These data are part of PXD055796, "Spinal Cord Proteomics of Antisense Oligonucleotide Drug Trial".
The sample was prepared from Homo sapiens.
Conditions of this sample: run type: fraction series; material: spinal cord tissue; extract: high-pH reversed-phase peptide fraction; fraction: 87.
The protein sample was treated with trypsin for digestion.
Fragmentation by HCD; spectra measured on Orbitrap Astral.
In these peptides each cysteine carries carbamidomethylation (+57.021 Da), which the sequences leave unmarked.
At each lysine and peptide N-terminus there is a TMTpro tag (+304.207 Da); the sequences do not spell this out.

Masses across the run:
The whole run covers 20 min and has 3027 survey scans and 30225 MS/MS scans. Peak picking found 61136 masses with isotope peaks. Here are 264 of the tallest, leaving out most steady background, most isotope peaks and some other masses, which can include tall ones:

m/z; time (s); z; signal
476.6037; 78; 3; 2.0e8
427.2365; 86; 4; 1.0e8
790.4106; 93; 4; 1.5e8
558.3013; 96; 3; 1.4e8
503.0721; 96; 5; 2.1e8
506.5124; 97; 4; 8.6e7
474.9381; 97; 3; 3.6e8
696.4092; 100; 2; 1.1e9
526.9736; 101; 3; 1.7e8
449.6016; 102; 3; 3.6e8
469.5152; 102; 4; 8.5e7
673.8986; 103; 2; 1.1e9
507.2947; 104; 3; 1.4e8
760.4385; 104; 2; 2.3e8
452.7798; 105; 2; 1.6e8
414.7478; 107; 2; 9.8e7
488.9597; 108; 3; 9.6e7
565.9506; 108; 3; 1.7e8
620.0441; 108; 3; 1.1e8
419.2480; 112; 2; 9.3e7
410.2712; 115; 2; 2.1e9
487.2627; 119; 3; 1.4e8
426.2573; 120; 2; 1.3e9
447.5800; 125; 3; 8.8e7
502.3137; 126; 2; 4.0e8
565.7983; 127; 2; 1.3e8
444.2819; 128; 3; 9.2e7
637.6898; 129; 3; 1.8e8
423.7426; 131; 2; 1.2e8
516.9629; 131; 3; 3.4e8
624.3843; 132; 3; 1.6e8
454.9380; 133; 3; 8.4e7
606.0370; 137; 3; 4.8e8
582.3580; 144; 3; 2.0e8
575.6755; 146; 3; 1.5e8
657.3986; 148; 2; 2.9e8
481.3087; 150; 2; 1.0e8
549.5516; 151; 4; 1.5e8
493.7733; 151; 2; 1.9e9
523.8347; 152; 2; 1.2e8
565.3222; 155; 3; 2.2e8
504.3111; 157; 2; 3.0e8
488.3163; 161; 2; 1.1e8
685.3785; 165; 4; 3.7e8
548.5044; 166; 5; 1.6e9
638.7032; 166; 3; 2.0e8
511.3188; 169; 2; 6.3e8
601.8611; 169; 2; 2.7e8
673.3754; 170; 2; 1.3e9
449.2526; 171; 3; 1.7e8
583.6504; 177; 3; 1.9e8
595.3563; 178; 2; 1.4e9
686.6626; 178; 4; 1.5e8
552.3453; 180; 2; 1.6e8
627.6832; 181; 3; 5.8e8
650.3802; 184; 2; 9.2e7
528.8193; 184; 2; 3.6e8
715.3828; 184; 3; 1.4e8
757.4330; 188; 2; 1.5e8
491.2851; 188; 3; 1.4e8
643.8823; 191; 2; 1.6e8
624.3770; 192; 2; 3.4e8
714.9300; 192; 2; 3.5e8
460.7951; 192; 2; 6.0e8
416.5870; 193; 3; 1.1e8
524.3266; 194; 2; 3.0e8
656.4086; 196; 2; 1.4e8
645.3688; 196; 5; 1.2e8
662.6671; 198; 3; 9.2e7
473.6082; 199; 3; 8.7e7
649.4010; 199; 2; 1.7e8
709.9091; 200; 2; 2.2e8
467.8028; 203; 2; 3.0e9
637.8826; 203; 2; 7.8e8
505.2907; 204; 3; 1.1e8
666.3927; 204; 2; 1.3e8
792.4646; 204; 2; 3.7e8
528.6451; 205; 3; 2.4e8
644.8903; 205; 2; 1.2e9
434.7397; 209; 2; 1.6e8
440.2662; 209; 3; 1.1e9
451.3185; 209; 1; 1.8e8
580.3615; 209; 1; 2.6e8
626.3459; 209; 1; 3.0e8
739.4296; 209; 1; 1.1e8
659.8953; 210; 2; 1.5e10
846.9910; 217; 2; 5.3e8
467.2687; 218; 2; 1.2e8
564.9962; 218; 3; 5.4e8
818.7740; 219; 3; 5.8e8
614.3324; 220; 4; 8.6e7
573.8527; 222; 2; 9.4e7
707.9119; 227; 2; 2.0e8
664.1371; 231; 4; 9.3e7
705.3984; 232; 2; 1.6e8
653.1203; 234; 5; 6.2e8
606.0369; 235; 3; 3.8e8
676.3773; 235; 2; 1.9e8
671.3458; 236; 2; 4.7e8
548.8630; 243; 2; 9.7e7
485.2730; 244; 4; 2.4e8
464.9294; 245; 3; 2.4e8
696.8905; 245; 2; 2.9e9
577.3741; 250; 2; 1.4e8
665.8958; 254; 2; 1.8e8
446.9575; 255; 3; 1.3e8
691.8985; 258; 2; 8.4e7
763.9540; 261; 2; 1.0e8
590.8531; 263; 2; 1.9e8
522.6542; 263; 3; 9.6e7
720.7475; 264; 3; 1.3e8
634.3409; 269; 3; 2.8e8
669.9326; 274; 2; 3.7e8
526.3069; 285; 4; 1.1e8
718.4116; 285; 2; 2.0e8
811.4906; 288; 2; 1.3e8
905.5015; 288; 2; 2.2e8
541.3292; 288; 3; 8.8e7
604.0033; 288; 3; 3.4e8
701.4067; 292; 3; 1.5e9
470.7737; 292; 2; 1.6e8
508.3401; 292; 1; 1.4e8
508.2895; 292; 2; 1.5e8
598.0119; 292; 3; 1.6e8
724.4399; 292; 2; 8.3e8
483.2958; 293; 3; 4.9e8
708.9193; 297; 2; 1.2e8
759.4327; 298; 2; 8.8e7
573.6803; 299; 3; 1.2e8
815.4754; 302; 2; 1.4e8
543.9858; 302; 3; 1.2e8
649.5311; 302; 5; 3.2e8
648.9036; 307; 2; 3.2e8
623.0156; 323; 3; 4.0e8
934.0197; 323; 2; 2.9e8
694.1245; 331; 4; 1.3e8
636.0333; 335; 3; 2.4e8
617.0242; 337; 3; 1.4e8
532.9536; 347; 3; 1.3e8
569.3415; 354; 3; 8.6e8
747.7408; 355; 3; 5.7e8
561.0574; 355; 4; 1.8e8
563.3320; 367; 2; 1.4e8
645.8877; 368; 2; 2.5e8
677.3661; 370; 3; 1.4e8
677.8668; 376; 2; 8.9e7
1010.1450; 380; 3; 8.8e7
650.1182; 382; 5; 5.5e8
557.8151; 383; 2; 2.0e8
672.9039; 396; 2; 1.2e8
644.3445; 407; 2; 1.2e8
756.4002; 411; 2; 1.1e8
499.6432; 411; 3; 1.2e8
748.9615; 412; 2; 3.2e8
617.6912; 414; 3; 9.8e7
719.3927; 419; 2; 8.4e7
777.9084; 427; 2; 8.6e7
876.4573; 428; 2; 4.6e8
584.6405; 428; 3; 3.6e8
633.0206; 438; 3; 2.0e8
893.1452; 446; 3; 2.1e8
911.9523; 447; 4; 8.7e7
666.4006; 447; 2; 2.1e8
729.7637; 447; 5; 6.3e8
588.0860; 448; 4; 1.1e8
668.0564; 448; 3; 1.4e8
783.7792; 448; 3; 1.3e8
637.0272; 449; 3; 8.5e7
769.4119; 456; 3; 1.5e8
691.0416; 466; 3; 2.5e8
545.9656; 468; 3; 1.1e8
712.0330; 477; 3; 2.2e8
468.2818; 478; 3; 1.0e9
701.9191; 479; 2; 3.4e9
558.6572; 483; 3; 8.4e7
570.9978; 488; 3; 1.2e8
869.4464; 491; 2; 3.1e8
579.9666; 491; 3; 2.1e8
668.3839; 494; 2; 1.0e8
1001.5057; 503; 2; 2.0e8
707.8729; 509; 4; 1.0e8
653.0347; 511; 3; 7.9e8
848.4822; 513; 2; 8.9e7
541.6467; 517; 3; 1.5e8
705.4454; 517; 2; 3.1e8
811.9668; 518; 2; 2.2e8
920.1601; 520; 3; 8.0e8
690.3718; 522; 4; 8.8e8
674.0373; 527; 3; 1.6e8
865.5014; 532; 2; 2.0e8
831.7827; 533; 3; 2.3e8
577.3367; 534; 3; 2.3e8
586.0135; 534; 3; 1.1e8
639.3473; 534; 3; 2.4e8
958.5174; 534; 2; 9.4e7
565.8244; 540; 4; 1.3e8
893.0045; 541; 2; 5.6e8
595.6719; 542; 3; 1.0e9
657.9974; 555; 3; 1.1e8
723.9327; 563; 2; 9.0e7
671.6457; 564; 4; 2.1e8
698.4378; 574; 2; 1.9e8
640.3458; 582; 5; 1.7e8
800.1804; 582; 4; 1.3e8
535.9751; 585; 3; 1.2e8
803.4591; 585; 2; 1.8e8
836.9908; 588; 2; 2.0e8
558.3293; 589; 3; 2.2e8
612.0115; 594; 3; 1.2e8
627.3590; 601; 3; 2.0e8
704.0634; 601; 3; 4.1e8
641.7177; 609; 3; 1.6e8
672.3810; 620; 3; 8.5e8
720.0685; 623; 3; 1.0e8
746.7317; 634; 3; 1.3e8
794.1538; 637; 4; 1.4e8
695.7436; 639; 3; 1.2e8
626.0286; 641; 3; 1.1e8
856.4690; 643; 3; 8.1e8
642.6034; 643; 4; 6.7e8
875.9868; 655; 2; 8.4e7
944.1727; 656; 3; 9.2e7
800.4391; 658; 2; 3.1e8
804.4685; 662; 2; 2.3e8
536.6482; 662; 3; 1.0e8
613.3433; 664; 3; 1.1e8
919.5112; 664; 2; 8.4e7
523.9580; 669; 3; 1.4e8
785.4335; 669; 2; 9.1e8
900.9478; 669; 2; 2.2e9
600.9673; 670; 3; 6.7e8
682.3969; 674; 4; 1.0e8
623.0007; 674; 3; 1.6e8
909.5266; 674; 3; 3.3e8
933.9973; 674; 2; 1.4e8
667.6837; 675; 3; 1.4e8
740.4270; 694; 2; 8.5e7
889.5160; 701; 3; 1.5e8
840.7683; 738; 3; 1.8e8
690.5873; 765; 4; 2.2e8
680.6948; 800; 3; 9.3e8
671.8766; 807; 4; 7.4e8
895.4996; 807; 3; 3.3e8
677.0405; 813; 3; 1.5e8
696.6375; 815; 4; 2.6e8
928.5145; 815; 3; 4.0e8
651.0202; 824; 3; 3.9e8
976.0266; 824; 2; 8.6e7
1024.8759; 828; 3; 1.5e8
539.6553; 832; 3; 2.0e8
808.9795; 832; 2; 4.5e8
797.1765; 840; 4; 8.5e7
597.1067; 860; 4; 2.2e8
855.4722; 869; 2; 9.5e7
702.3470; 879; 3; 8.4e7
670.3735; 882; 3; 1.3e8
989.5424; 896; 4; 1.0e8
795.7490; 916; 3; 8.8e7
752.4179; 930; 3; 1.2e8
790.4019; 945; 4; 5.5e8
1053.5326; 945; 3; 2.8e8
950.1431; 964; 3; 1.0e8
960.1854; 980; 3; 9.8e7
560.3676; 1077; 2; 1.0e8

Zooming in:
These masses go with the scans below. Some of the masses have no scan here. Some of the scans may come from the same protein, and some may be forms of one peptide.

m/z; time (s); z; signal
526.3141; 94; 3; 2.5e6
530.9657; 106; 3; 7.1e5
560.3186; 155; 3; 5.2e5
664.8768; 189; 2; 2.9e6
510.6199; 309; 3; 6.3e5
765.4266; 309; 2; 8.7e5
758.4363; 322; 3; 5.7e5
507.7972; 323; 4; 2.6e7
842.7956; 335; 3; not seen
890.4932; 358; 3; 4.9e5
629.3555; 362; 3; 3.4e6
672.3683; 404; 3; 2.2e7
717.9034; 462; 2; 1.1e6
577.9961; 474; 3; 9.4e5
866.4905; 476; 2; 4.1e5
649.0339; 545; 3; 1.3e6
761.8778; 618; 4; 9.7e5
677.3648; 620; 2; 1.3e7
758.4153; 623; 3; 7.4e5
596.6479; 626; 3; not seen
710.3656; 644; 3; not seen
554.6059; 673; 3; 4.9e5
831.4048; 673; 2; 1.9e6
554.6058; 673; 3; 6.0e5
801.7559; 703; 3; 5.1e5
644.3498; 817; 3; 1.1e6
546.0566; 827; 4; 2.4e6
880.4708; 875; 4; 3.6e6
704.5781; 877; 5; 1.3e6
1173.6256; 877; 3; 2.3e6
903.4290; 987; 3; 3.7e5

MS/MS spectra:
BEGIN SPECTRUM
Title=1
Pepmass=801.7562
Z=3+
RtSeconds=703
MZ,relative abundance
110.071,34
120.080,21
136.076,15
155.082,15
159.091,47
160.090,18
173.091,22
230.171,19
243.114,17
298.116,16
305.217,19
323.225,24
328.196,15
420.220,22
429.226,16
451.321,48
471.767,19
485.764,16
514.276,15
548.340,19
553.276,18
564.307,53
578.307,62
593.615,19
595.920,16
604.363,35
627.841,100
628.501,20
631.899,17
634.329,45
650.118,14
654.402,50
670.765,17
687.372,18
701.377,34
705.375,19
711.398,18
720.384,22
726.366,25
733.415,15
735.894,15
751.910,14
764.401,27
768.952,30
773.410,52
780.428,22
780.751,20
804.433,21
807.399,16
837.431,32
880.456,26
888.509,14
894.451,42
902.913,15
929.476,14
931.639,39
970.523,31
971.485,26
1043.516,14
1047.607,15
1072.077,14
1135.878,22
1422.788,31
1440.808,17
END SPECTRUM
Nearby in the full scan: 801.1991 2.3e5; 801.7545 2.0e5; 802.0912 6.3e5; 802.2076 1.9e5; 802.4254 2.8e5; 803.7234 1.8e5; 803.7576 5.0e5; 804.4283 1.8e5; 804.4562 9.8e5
Putative peptide: EQASHLGGAVFSGAGNIAAATGL
Probability correct: 0.85
Lower-ranked matches: none of these, probability 0.15
From: Beta-synuclein (SNCB, Q16143)
Matched peaks:
627.841  b10^2
578.307  b9^2
773.410  b13^2
894.451  b16^2
701.377  b11^2
110.071  immonium H
837.431  b15^2
970.523  b6
764.401  b13-H2O^2
720.384  b4
420.220  b5-H2O^2
120.080  immonium F
305.217  cleaved tag
485.764  b6^2
429.226  b5^2
735.894  b12-H2O^2
514.276  b7^2

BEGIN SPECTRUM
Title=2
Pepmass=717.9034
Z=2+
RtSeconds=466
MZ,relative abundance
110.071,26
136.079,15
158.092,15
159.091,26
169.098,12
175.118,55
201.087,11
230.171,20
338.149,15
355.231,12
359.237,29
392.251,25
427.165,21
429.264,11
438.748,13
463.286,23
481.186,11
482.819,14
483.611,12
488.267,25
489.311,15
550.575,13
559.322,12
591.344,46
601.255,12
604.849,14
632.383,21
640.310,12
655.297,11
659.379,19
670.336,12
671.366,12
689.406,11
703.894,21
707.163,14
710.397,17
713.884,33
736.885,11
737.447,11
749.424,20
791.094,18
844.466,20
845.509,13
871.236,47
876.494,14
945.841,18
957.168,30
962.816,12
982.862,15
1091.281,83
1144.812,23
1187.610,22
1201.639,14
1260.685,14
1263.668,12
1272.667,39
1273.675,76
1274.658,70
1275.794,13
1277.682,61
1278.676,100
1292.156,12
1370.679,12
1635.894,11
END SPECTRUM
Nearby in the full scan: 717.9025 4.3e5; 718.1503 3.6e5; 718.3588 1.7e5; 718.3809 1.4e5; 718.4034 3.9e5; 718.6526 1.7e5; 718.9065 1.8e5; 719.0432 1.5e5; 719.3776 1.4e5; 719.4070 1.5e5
Putative peptide: SAQWVAEALR
Probability correct: 0.98
From: 3-mercaptopyruvate sulfurtransferase (MPST, P25325)
Matched peaks:
175.118  y1
591.344  b3
359.237  y3
159.091  immonium W
392.251  b1
463.286  b2
844.466  y7
158.092  y1-NH3
1260.685  b9
876.494  b5
559.322  y5

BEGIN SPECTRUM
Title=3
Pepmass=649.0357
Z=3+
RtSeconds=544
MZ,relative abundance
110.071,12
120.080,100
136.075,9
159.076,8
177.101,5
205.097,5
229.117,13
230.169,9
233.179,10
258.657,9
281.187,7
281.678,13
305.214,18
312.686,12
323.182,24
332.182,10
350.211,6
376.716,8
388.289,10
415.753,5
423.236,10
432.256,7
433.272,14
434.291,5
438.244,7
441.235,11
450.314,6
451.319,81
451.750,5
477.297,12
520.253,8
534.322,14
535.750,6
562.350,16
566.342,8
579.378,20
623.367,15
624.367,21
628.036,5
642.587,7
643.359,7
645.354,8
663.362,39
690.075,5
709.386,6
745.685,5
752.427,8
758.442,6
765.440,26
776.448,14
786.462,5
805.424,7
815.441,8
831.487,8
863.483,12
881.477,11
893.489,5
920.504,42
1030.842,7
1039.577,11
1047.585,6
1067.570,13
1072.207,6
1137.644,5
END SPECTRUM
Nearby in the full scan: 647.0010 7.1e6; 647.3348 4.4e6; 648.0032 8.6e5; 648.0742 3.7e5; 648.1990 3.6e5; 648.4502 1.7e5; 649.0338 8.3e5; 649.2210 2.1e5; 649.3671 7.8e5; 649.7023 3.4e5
Putative peptide: QTELSGFLDAQK
Probability correct: 0.99
From: Protein S100-A1 (S100A1, P23297)
Matched peaks:
120.080  immonium F
451.319  y1
920.504  b6
663.362  b3
765.440  y4
579.378  y2
305.214  cleaved tag
562.350  y2-NH3
433.272  b1
776.448  b4
534.322  b2
281.678  y2-NH3^2
229.117  int LD
1067.570  b7
863.483  b5
1039.577  a7
645.354  b3-H2O
643.359  prec-NH3^3
758.442  b4-H2O
177.101  int GF-CO
434.291  y1-NH3
205.097  int GF

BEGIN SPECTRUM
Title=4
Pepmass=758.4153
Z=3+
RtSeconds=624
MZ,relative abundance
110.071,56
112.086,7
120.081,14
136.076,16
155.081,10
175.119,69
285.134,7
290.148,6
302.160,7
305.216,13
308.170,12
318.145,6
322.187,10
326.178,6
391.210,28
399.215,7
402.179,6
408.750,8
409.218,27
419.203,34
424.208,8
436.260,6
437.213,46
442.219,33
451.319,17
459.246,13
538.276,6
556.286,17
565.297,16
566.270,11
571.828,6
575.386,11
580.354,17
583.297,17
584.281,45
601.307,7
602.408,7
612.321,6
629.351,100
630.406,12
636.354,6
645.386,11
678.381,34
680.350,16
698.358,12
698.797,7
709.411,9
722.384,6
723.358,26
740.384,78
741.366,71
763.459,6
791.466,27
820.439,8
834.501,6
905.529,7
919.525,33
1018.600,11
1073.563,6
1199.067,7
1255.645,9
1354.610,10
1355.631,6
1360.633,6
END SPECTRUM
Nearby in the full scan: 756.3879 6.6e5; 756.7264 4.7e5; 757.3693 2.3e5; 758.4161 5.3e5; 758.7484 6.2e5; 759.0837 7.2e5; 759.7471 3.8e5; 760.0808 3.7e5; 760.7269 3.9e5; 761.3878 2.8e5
Putative peptide: MEIIQVPGYTQEEK
Probability correct: 0.99
From: Lon protease homolog 2, peroxisomal (LONP2, Q86WA8)
Matched peaks:
678.381  b3
919.525  b5
791.466  b4
451.319  y1
580.354  y2
136.076  immonium Y
565.297  b2
305.216  cleaved tag
1018.600  b6
1255.645  y8
709.411  y3
820.439  y4-NH3
436.260  b1

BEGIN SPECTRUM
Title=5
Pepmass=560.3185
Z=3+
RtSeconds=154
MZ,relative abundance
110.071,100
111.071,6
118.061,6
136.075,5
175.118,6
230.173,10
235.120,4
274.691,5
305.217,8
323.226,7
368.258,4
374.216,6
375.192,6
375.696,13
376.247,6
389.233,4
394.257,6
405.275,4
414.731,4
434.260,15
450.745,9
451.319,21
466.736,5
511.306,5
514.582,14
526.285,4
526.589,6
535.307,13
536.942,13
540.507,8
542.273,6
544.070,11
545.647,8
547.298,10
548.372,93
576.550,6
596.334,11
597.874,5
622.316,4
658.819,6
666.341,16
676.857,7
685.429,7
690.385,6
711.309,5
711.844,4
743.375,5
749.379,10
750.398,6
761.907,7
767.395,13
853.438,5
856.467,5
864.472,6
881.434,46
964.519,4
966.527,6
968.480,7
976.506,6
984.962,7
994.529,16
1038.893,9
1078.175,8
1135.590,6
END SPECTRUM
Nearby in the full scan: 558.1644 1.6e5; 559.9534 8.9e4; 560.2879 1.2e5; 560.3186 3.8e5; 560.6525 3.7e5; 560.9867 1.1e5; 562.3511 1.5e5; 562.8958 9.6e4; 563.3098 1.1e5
Putative peptide: ETMTNLHPK
Probability correct: 0.99
From: tRNA wybutosine-synthesizing protein 3 homolog (TYW3, Q6IPR3)
Matched peaks:
110.071  immonium H
548.372  y2
881.434  b5
451.319  y1
666.341  b3
994.529  b6
434.260  b1
535.307  b2
767.395  b4
749.379  b4-H2O
305.217  cleaved tag
685.429  y3
976.506  b6-H2O
966.527  a6
853.438  a5
274.691  y2^2
235.120  int HP

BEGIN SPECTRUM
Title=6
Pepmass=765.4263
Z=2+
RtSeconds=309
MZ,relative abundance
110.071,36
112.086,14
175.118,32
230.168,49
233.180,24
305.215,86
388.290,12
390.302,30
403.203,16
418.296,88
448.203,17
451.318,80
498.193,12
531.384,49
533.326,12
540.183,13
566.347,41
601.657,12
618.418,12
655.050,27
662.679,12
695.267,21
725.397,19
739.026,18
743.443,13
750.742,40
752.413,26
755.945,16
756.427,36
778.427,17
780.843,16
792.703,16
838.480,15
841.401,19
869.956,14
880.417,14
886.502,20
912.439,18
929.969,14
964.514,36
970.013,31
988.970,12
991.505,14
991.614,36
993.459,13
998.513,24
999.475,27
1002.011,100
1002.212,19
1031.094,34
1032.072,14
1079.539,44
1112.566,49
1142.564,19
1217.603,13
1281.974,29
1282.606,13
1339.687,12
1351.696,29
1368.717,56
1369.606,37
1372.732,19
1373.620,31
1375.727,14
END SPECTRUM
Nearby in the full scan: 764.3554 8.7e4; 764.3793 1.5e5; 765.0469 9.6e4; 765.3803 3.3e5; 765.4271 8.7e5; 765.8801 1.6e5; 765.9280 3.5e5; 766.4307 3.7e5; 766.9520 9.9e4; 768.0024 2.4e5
Putative peptide: ILSCADDK
Probability correct: 0.99
From: Platelet-activating factor acetylhydrolase IB subunit beta (PAFAH1B1, P43034)
Matched peaks:
418.296  b1
305.215  cleaved tag
451.318  y1
1112.566  y7
531.384  b2
1079.539  b7
566.347  y2
756.427  prec-H2O^2
964.514  b6
390.302  a1
999.475  y6
752.413  y4
912.439  y5
618.418  b3

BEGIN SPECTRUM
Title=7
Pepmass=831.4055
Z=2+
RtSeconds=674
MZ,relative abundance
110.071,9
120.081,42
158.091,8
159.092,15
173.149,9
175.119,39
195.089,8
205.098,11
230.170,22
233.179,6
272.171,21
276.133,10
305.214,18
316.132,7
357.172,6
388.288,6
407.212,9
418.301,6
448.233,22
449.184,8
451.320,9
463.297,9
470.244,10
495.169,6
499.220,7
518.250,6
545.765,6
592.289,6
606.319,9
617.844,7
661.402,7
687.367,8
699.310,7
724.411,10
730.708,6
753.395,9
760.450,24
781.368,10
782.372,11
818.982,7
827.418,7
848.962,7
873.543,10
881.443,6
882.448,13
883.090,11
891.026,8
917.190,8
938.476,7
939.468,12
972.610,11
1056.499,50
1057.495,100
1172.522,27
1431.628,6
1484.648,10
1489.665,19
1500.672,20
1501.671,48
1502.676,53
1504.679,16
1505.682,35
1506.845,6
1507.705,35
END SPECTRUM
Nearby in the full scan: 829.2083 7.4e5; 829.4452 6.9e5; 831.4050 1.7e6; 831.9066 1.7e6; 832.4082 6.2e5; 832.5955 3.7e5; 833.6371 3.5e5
Putative peptide: WDFQGFECIR
Probability correct: 0.99
From: Platelet-activating factor acetylhydrolase IB subunit beta (PAFAH1B1, P43034)
Matched peaks:
1056.499  y8
120.081  immonium F
175.119  y1
448.233  y3
305.214  cleaved tag
159.092  immonium W
781.368  y6
753.395  b3
606.319  b2
463.297  a1
158.091  y1-NH3
938.476  b5
881.443  b4

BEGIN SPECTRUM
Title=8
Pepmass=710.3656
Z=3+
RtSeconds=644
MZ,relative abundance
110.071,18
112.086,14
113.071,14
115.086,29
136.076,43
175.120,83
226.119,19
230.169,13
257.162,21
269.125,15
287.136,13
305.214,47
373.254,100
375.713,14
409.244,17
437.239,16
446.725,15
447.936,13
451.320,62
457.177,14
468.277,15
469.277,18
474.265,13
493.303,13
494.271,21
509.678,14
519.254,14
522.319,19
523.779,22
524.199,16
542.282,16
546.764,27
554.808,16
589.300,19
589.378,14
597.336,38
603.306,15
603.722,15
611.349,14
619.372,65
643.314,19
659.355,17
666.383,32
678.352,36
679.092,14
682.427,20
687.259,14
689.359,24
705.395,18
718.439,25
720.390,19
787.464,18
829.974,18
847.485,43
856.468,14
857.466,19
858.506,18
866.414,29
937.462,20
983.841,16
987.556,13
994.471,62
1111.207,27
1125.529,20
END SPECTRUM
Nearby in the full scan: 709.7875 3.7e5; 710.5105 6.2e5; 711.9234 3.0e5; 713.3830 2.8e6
Putative peptide: IGSGVERMGAGMGFGLER via the M+1 peak
Probability correct: 0.90
From: Heterogeneous nuclear ribonucleoprotein M (HNRNPM, P52272)
Matched peaks:
175.120  y1
619.372  b4
994.471  y10
305.214  cleaved tag
847.485  b6
678.352  y6
866.414  y8
718.439  b5
1125.529  y11
937.462  y9
112.086  immonium R-NH3
474.265  y4
287.136  y2-NH3

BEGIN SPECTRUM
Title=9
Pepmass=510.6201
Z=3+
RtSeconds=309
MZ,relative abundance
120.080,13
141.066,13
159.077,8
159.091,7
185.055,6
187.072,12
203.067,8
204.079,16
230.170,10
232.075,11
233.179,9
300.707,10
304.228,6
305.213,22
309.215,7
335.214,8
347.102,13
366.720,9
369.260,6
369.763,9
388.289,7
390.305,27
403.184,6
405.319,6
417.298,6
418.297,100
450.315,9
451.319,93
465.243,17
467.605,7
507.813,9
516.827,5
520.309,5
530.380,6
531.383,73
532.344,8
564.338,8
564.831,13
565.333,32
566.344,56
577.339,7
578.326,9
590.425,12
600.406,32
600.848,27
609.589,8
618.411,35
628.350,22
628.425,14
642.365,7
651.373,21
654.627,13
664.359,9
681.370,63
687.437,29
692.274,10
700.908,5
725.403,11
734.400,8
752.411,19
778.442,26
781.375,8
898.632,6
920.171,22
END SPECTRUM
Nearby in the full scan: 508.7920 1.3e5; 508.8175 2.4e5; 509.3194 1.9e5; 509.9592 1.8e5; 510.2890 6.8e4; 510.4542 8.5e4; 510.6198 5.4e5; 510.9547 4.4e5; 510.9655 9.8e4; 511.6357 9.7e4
The same neutral mass as scan 6, in a different charge state and at about the same time. The peaks in common include that scan's b1, b2, b3, y1, y2 and y4.
Putative peptide: ILSCADDK
Probability correct: 0.99
From: Platelet-activating factor acetylhydrolase IB subunit beta (PAFAH1B1, P43034)
Matched peaks:
418.297  b1
451.319  y1
531.383  b2
681.370  y3
566.344  y2
618.411  b3
600.406  b3-H2O
390.305  a1
778.442  b4
305.213  cleaved tag
752.411  y4
204.079  int CA-CO
347.102  int CAD
187.072  int AD
590.425  a3
232.075  int CA
734.400  y4-H2O
159.077  int AD-CO

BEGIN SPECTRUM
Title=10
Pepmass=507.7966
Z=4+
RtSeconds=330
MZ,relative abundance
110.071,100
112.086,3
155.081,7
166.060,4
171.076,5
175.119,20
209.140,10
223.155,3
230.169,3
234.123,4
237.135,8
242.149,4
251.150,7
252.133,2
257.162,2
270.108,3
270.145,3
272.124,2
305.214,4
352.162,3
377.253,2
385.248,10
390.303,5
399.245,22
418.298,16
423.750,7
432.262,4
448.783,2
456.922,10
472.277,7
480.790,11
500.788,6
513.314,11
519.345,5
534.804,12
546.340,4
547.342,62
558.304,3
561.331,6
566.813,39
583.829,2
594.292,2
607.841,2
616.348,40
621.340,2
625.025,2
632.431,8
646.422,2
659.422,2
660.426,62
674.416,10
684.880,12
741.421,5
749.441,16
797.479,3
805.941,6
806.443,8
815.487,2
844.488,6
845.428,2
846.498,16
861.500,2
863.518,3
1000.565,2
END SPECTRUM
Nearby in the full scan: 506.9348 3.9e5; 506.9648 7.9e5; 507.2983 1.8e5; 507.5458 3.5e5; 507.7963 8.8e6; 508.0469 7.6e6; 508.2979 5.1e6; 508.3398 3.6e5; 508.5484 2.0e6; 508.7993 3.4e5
Putative peptide: LELHVDGPPPRPQLR
Probability correct: 0.99
From: Alpha-1B-glycoprotein (A1BG, P04217)
Matched peaks:
110.071  immonium H
547.342  b2
660.426  b3
616.348  y11^2
566.813  y10^2
399.245  b4^2
175.119  y1
418.298  b1
846.498  y7-NH3
749.441  y6-NH3
534.804  b7^2
684.880  y12^2
513.314  y4
480.790  y8^2
456.922  y12^3
209.140  int HV-CO
806.443  y14^2 M+1
237.135  int HV
632.431  a3
472.277  y8-NH3^2
251.150  int LH
423.750  y7-NH3^2
155.081  int GP
805.941  y14^2
500.788  y9-NH3^2
741.421  y13^2
519.345  a2
390.303  a1
432.262  y7^2
305.214  cleaved tag
242.149  int QL
558.304  y10-NH3^2
797.479  b4
863.518  y7
112.086  immonium R-NH3
352.162  int HVD
270.108  int DGP
223.155  int LH-CO
1000.565  y9-NH3
272.124  int VDG
607.841  y11-NH3^2
448.783  b5^2
257.162  y4^2
252.133  int GPP

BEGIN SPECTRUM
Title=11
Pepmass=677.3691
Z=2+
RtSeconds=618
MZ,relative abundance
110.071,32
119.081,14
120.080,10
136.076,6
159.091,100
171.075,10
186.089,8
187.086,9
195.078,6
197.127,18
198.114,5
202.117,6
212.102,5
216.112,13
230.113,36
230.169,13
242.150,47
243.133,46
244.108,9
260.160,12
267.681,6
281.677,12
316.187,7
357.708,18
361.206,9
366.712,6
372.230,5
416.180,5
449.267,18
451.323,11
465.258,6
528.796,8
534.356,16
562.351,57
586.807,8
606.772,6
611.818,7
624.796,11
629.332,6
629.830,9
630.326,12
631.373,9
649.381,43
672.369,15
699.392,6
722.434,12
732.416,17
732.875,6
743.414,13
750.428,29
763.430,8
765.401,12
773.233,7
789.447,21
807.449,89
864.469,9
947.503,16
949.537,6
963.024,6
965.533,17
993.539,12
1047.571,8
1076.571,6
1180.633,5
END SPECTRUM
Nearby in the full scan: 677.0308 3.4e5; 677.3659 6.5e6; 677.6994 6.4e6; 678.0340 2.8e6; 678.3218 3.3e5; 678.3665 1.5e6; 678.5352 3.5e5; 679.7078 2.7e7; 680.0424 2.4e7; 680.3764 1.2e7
Putative peptide: SGLSTGWTQL
Probability correct: 0.99
From: Alpha-1B-glycoprotein (A1BG, P04217)
Matched peaks:
159.091  immonium W
807.449  b6
562.351  b3
242.150  y2-H2O
243.133  y2-NH3
649.381  b4
230.113  int TQ
750.428  b5
789.447  b6-H2O
449.267  b2
732.416  b5-H2O
965.533  a7
534.356  a3
216.112  int GW-CO
722.434  a5
993.539  b7
260.160  y2
631.373  b4-H2O
361.206  y3
244.108  int GW
1076.571  b8-H2O
202.117  int TQ-CO
212.102  int TQ-H2O

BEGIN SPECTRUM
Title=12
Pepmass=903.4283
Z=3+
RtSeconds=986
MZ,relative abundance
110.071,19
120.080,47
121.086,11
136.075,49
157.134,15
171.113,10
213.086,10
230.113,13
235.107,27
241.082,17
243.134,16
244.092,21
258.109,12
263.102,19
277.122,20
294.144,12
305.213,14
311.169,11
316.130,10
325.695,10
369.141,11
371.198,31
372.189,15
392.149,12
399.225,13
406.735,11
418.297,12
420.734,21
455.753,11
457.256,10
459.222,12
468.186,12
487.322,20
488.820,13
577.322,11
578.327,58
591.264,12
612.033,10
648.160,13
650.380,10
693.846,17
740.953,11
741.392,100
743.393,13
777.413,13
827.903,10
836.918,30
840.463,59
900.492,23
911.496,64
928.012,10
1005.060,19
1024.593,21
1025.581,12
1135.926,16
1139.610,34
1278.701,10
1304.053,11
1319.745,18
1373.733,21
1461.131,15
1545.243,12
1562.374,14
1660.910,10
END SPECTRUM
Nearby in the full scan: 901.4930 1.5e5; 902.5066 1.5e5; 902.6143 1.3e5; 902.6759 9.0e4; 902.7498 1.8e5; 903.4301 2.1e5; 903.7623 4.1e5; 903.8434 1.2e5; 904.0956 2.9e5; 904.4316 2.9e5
Putative peptide: no peptide assigned

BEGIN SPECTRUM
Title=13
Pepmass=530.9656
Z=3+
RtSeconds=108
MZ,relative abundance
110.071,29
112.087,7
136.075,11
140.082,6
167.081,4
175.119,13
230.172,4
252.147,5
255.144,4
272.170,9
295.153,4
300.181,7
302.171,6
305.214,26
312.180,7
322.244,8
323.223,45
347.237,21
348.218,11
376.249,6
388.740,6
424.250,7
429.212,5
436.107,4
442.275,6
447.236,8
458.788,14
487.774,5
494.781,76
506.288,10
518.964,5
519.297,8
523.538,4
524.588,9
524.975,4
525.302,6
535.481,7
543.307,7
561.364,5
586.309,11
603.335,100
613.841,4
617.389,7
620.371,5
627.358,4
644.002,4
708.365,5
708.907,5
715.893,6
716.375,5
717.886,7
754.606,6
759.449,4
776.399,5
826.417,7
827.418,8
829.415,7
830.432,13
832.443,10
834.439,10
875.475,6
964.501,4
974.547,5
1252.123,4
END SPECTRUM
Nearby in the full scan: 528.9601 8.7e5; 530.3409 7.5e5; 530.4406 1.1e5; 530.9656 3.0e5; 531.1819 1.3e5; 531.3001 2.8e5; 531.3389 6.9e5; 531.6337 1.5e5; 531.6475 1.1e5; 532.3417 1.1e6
Putative peptide: AMIRPDPPHPR
Probability correct: 0.99
From: Cell adhesion molecule 3 (CADM3, Q8N126)
Matched peaks:
603.335  y5
494.781  b6^2
110.071  immonium H
305.214  cleaved tag
175.119  y1
586.309  y5-NH3
506.288  y4
272.170  y2
112.087  immonium R-NH3
543.307  b7^2
388.740  b4^2
376.249  b1
302.171  y5^2
620.371  b3
255.144  y2-NH3
759.449  b4-NH3

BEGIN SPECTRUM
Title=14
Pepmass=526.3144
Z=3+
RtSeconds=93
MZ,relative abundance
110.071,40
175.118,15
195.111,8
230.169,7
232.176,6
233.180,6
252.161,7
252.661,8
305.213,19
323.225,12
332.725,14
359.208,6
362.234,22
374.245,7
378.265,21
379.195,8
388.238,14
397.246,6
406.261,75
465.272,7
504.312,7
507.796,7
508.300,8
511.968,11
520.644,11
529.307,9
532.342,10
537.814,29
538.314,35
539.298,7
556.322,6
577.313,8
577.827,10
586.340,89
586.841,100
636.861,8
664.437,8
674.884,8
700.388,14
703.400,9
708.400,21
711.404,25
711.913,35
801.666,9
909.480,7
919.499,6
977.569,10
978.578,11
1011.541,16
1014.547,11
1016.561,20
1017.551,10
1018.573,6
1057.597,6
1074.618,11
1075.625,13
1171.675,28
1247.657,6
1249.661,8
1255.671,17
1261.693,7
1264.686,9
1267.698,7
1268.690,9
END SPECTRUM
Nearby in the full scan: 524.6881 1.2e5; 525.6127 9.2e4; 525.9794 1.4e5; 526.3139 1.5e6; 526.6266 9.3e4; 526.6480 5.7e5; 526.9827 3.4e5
Putative peptide: TPTTNAVHK
Probability correct: 0.60
Lower-ranked matches: none of these, probability 0.40
From: Mitochondrial amidoxime-reducing component 1 (MTARC1, Q5VT66), if the peptide is right
Matched peaks:
586.841  y8^2 M+1
586.340  y8^2
406.261  b1
110.071  immonium H
538.314  y7^2 M+1
537.814  y7^2
1171.675  y8
378.265  a1
305.213  cleaved tag
1075.625  y7 M+1
1074.618  y7
577.827  y8-NH3^2
1057.597  y7-NH3

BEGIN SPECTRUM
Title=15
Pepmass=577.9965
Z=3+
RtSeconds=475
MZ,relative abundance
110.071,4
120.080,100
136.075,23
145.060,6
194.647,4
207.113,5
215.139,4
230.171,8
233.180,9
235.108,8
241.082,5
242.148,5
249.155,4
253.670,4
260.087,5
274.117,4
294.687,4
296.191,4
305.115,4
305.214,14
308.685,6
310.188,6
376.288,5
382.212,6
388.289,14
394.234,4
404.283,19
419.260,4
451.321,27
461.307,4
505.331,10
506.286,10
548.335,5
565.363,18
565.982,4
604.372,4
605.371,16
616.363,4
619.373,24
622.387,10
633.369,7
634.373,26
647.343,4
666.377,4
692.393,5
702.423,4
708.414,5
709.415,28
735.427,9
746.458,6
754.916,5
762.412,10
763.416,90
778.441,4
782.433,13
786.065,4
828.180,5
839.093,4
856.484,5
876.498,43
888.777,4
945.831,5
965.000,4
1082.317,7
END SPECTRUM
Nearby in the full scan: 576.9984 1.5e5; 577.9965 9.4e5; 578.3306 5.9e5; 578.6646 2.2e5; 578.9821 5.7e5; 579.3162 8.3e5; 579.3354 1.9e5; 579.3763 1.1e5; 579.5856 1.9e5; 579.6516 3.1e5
Putative peptide: VTEELFSGNK
Probability correct: 0.99
From: Fucose-1-phosphate guanylyltransferase (FPGT, O14772)
Matched peaks:
120.080  immonium F
763.416  b4
876.498  b5
709.415  y4
451.321  y1
634.373  b3
404.283  b1
565.363  y2
305.214  cleaved tag
622.387  y3
505.331  b2
235.108  int FS
145.060  int SG
207.113  int FS-CO
856.484  y5
692.393  y4-NH3
376.288  a1
548.335  y2-NH3
616.363  b3-H2O
604.372  y3-H2O

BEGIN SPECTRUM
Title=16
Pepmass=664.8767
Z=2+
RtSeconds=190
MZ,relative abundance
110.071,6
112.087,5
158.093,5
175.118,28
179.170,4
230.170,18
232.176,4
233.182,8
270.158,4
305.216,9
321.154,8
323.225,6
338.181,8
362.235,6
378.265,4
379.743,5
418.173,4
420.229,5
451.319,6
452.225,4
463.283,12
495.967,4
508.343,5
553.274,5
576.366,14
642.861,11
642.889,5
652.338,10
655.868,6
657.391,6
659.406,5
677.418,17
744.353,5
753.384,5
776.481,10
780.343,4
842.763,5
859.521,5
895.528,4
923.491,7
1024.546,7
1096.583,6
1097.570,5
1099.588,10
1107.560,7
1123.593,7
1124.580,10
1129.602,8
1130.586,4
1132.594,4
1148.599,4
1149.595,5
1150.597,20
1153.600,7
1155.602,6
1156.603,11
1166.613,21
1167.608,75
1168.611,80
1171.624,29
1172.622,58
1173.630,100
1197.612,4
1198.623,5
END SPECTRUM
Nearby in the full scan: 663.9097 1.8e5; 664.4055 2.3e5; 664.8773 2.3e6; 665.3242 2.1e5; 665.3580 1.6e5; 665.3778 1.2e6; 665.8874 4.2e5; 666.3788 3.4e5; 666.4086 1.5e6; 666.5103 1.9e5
Putative peptide: GTLTVTNYR
Probability correct: 0.99
From: Phosphatidylinositol-3,5-bisphosphate 3-phosphatase MTMR2 (MTMR2, Q13614)
Matched peaks:
175.118  y1
677.418  b4
576.366  b3
463.283  b2
652.338  y5
776.481  b5
305.216  cleaved tag
338.181  y2
321.154  y2-NH3
655.868  prec-H2O^2
362.235  b1
158.093  y1-NH3
112.087  immonium R-NH3
859.521  b6-H2O
553.274  y4
659.406  b4-H2O
753.384  y6
452.225  y3

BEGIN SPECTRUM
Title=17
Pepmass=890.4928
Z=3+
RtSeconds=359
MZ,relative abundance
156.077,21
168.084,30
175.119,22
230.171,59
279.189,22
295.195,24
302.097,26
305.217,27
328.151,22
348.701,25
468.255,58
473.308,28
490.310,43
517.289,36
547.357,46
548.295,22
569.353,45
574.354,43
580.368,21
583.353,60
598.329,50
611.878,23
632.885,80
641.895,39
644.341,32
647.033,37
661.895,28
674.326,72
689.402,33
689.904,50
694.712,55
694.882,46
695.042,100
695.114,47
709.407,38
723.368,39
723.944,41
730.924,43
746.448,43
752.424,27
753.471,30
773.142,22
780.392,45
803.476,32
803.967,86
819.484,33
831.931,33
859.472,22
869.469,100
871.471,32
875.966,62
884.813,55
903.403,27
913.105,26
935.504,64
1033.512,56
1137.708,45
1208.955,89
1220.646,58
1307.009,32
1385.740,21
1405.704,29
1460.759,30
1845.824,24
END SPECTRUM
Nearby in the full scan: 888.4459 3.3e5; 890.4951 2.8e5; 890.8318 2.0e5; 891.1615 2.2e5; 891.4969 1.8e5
Putative peptide: KNQWVNLNEPEEEK
Probability correct: 0.99
From: Protein transport protein Sec16A (SEC16A, O15027)
Matched peaks:
632.885  b5^2
935.504  y5
583.353  b4^2
468.255  y5^2
884.813  prec-NH3^3
689.904  b6^2
746.448  b7^2
490.310  b3^2
574.354  b4-H2O^2
709.407  y3
803.476  b8^2
1405.704  y9
305.217  cleaved tag
859.472  b9-NH3^2
580.368  y2

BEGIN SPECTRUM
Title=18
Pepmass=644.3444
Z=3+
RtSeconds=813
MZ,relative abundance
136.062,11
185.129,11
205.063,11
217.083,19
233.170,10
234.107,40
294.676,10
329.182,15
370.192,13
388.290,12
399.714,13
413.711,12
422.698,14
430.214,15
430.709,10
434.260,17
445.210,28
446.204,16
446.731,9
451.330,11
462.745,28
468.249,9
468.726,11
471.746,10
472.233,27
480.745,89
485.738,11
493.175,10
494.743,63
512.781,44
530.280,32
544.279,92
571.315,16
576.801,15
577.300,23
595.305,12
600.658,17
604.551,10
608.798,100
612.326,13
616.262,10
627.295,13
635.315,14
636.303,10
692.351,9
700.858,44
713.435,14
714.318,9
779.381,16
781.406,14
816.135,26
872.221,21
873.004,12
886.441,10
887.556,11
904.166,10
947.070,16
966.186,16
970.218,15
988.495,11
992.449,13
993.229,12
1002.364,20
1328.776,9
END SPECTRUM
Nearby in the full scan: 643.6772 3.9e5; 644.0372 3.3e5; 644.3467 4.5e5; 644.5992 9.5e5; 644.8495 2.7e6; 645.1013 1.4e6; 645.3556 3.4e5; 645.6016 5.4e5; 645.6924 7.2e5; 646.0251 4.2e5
Putative peptide: EHM(+15.99)GNVVEALIALTN
Probability correct: 0.99
From: Huntingtin-interacting protein K (HYPK, Q9NX55)
Matched peaks:
608.798  b8^2
544.279  b7^2
494.743  b6^2
700.858  b10^2
234.107  y2
445.210  b5^2
217.083  y2-NH3
434.260  b1
571.315  b2
329.182  y3-H2O
635.315  b9-H2O^2
485.738  b6-H2O^2
692.351  b10-NH3^2

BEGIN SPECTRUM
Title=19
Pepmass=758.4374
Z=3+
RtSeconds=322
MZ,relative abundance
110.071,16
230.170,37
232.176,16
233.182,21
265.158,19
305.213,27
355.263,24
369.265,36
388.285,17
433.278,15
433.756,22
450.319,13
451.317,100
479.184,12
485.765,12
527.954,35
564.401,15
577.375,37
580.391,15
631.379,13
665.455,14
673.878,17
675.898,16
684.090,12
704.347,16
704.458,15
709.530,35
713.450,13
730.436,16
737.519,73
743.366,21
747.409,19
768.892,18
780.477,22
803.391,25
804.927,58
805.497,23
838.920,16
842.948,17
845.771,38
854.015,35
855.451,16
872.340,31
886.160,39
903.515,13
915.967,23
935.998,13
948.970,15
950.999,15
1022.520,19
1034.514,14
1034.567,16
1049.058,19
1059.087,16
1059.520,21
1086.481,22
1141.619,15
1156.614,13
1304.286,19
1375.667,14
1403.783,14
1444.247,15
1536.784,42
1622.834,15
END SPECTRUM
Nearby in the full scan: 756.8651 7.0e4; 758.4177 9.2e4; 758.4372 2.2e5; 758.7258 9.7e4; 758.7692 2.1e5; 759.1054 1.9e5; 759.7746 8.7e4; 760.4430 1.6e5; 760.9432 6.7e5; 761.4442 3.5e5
Putative peptide: KPPGENDFDTIK
Probability correct: 0.99
From: Microtubule-associated serine/threonine-protein kinase 1 (MAST1, Q9Y2H9)
Matched peaks:
451.317  y1
737.519  b1
804.927  b9^2
1536.784  y11
369.265  b1^2
709.530  a1
305.213  cleaved tag
780.477  y4
747.409  b8^2
768.892  y11^2
673.878  b7^2
855.451  b10^2
564.401  y2
665.455  y3
1156.614  y7

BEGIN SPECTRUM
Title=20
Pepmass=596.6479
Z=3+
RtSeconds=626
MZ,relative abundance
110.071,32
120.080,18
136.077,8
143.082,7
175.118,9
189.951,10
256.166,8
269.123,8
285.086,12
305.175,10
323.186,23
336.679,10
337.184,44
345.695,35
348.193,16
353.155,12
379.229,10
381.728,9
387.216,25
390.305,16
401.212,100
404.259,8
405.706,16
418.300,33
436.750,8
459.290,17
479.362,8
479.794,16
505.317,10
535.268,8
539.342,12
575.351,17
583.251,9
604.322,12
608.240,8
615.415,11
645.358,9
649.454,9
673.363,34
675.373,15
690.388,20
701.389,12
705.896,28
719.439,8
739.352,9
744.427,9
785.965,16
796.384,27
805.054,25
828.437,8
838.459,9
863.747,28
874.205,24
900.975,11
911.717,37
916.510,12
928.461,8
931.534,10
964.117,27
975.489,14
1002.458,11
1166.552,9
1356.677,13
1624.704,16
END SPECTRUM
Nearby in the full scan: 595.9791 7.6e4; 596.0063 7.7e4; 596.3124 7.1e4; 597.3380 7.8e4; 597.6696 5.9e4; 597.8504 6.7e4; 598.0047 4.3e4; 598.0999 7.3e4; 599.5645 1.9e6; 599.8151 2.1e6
Putative peptide: not identified

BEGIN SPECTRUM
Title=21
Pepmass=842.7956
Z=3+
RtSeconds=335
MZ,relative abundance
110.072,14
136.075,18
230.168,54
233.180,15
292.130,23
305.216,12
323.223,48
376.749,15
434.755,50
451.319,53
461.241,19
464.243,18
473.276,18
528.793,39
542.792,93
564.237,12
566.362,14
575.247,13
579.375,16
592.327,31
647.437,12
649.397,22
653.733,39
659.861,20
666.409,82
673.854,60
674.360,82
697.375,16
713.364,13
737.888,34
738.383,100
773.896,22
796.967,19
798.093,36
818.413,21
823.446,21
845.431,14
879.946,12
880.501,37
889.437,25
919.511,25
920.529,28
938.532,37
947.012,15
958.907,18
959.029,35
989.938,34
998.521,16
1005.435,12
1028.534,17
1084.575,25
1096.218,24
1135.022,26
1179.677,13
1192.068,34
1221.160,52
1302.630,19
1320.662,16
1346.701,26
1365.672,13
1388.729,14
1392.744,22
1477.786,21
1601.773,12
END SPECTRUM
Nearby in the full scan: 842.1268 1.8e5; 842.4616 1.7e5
Putative peptide: no confident match

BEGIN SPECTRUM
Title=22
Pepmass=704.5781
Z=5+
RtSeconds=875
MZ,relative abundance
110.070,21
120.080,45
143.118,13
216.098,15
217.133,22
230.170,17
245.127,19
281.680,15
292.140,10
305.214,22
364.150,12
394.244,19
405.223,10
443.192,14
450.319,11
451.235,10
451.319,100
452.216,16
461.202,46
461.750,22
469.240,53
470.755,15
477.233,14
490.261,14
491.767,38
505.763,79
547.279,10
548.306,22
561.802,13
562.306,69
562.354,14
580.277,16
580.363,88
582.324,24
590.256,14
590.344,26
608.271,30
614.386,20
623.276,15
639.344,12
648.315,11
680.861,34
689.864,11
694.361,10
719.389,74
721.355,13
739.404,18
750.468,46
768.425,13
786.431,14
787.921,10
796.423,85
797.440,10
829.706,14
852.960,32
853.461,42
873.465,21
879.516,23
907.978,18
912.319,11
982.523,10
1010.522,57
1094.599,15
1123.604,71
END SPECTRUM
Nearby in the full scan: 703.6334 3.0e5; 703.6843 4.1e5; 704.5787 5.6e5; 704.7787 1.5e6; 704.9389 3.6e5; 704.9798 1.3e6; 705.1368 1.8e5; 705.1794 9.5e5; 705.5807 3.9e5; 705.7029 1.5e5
Putative peptide: DGIEPGHIPGTVNIPFTDFLSQEGLEK
Probability correct: 0.99
From: 3-mercaptopyruvate sulfurtransferase (MPST, P25325)
Matched peaks:
451.319  y1
580.363  y2
796.423  b13^2
505.763  b7^2
719.389  b4
1123.604  b8
562.306  b8^2
1010.522  b7
469.240  int PGTVN
750.468  y4
461.202  int PFTD
120.080  immonium F
853.461  b14^2 M+1
680.861  b11-H2O^2
852.960  b14^2
608.271  int PFTDF
590.344  b3
582.324  int PGTVNI
879.516  y5
217.133  int PF-CO
305.214  cleaved tag
110.070  immonium H
873.465  b6
245.127  int PF
739.404  b12^2
907.978  y13^2
1094.599  y7
216.098  int SQ
281.680  y2-H2O^2
562.354  a3
477.233  int TDFL
721.355  int PFTDFL
364.150  int FTD
639.344  b10^2
689.864  b11^2
982.523  a7
405.223  int PGHI
292.140  int PGH

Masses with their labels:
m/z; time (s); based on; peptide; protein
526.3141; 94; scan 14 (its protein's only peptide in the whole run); TPTTNAVHK (uncertain); MTARC1, if the peptide is right (rests on one peptide)
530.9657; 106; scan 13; AMIRPDPPHPR; CADM3
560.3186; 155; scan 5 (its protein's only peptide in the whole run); ETMTNLHPK; TYW3 (rests on one peptide)
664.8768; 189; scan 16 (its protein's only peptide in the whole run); GTLTVTNYR; MTMR2 (rests on one peptide)
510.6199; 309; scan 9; ILSCADDK; PAFAH1B1
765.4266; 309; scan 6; ILSCADDK; PAFAH1B1
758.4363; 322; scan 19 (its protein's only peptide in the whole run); KPPGENDFDTIK; MAST1 (rests on one peptide)
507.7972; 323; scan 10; LELHVDGPPPRPQLR; A1BG
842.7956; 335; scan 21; no label; -
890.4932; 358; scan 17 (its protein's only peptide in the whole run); KNQWVNLNEPEEEK; SEC16A (rests on one peptide)
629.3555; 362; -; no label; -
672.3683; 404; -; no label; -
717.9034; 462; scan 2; SAQWVAEALR; MPST
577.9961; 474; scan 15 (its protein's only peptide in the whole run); VTEELFSGNK; FPGT (rests on one peptide)
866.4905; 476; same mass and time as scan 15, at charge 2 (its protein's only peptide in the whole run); VTEELFSGNK; FPGT (rests on one peptide)
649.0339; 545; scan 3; QTELSGFLDAQK; S100A1
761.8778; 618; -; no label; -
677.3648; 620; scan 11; SGLSTGWTQL; A1BG
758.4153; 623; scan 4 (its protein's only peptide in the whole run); MEIIQVPGYTQEEK; LONP2 (rests on one peptide)
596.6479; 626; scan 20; no label; -
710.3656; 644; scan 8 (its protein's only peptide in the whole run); IGSGVERMGAGMGFGLER via the M+1 peak; HNRNPM (rests on one peptide)
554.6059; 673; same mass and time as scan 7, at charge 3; WDFQGFECIR; PAFAH1B1
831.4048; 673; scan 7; WDFQGFECIR; PAFAH1B1
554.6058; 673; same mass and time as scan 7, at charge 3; WDFQGFECIR; PAFAH1B1
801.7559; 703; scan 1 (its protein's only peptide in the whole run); EQASHLGGAVFSGAGNIAAATGL; SNCB (rests on one peptide)
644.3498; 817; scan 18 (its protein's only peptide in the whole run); EHM(+15.99)GNVVEALIALTN; HYPK (rests on one peptide)
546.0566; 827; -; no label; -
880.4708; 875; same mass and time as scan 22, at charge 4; DGIEPGHIPGTVNIPFTDFLSQEGLEK; MPST
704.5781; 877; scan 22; DGIEPGHIPGTVNIPFTDFLSQEGLEK; MPST
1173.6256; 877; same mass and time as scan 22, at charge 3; DGIEPGHIPGTVNIPFTDFLSQEGLEK; MPST
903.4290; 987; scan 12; no label; -

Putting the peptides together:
- Scans 2 and 22: 2 peptides of 3-mercaptopyruvate sulfurtransferase (MPST, P25325). These scans cover residues 12-21 and 198-224 of its 297 residues.
- Scans 6, 7 and 9: 2 peptides of Platelet-activating factor acetylhydrolase IB subunit beta (PAFAH1B1, P43034). These scans cover residues 177-186 and 353-360 of its 410 residues.
- Scans 10 and 11: 2 peptides of Alpha-1B-glycoprotein (A1BG, P04217). These scans cover residues 95-104 and 392-406 of its 495 residues.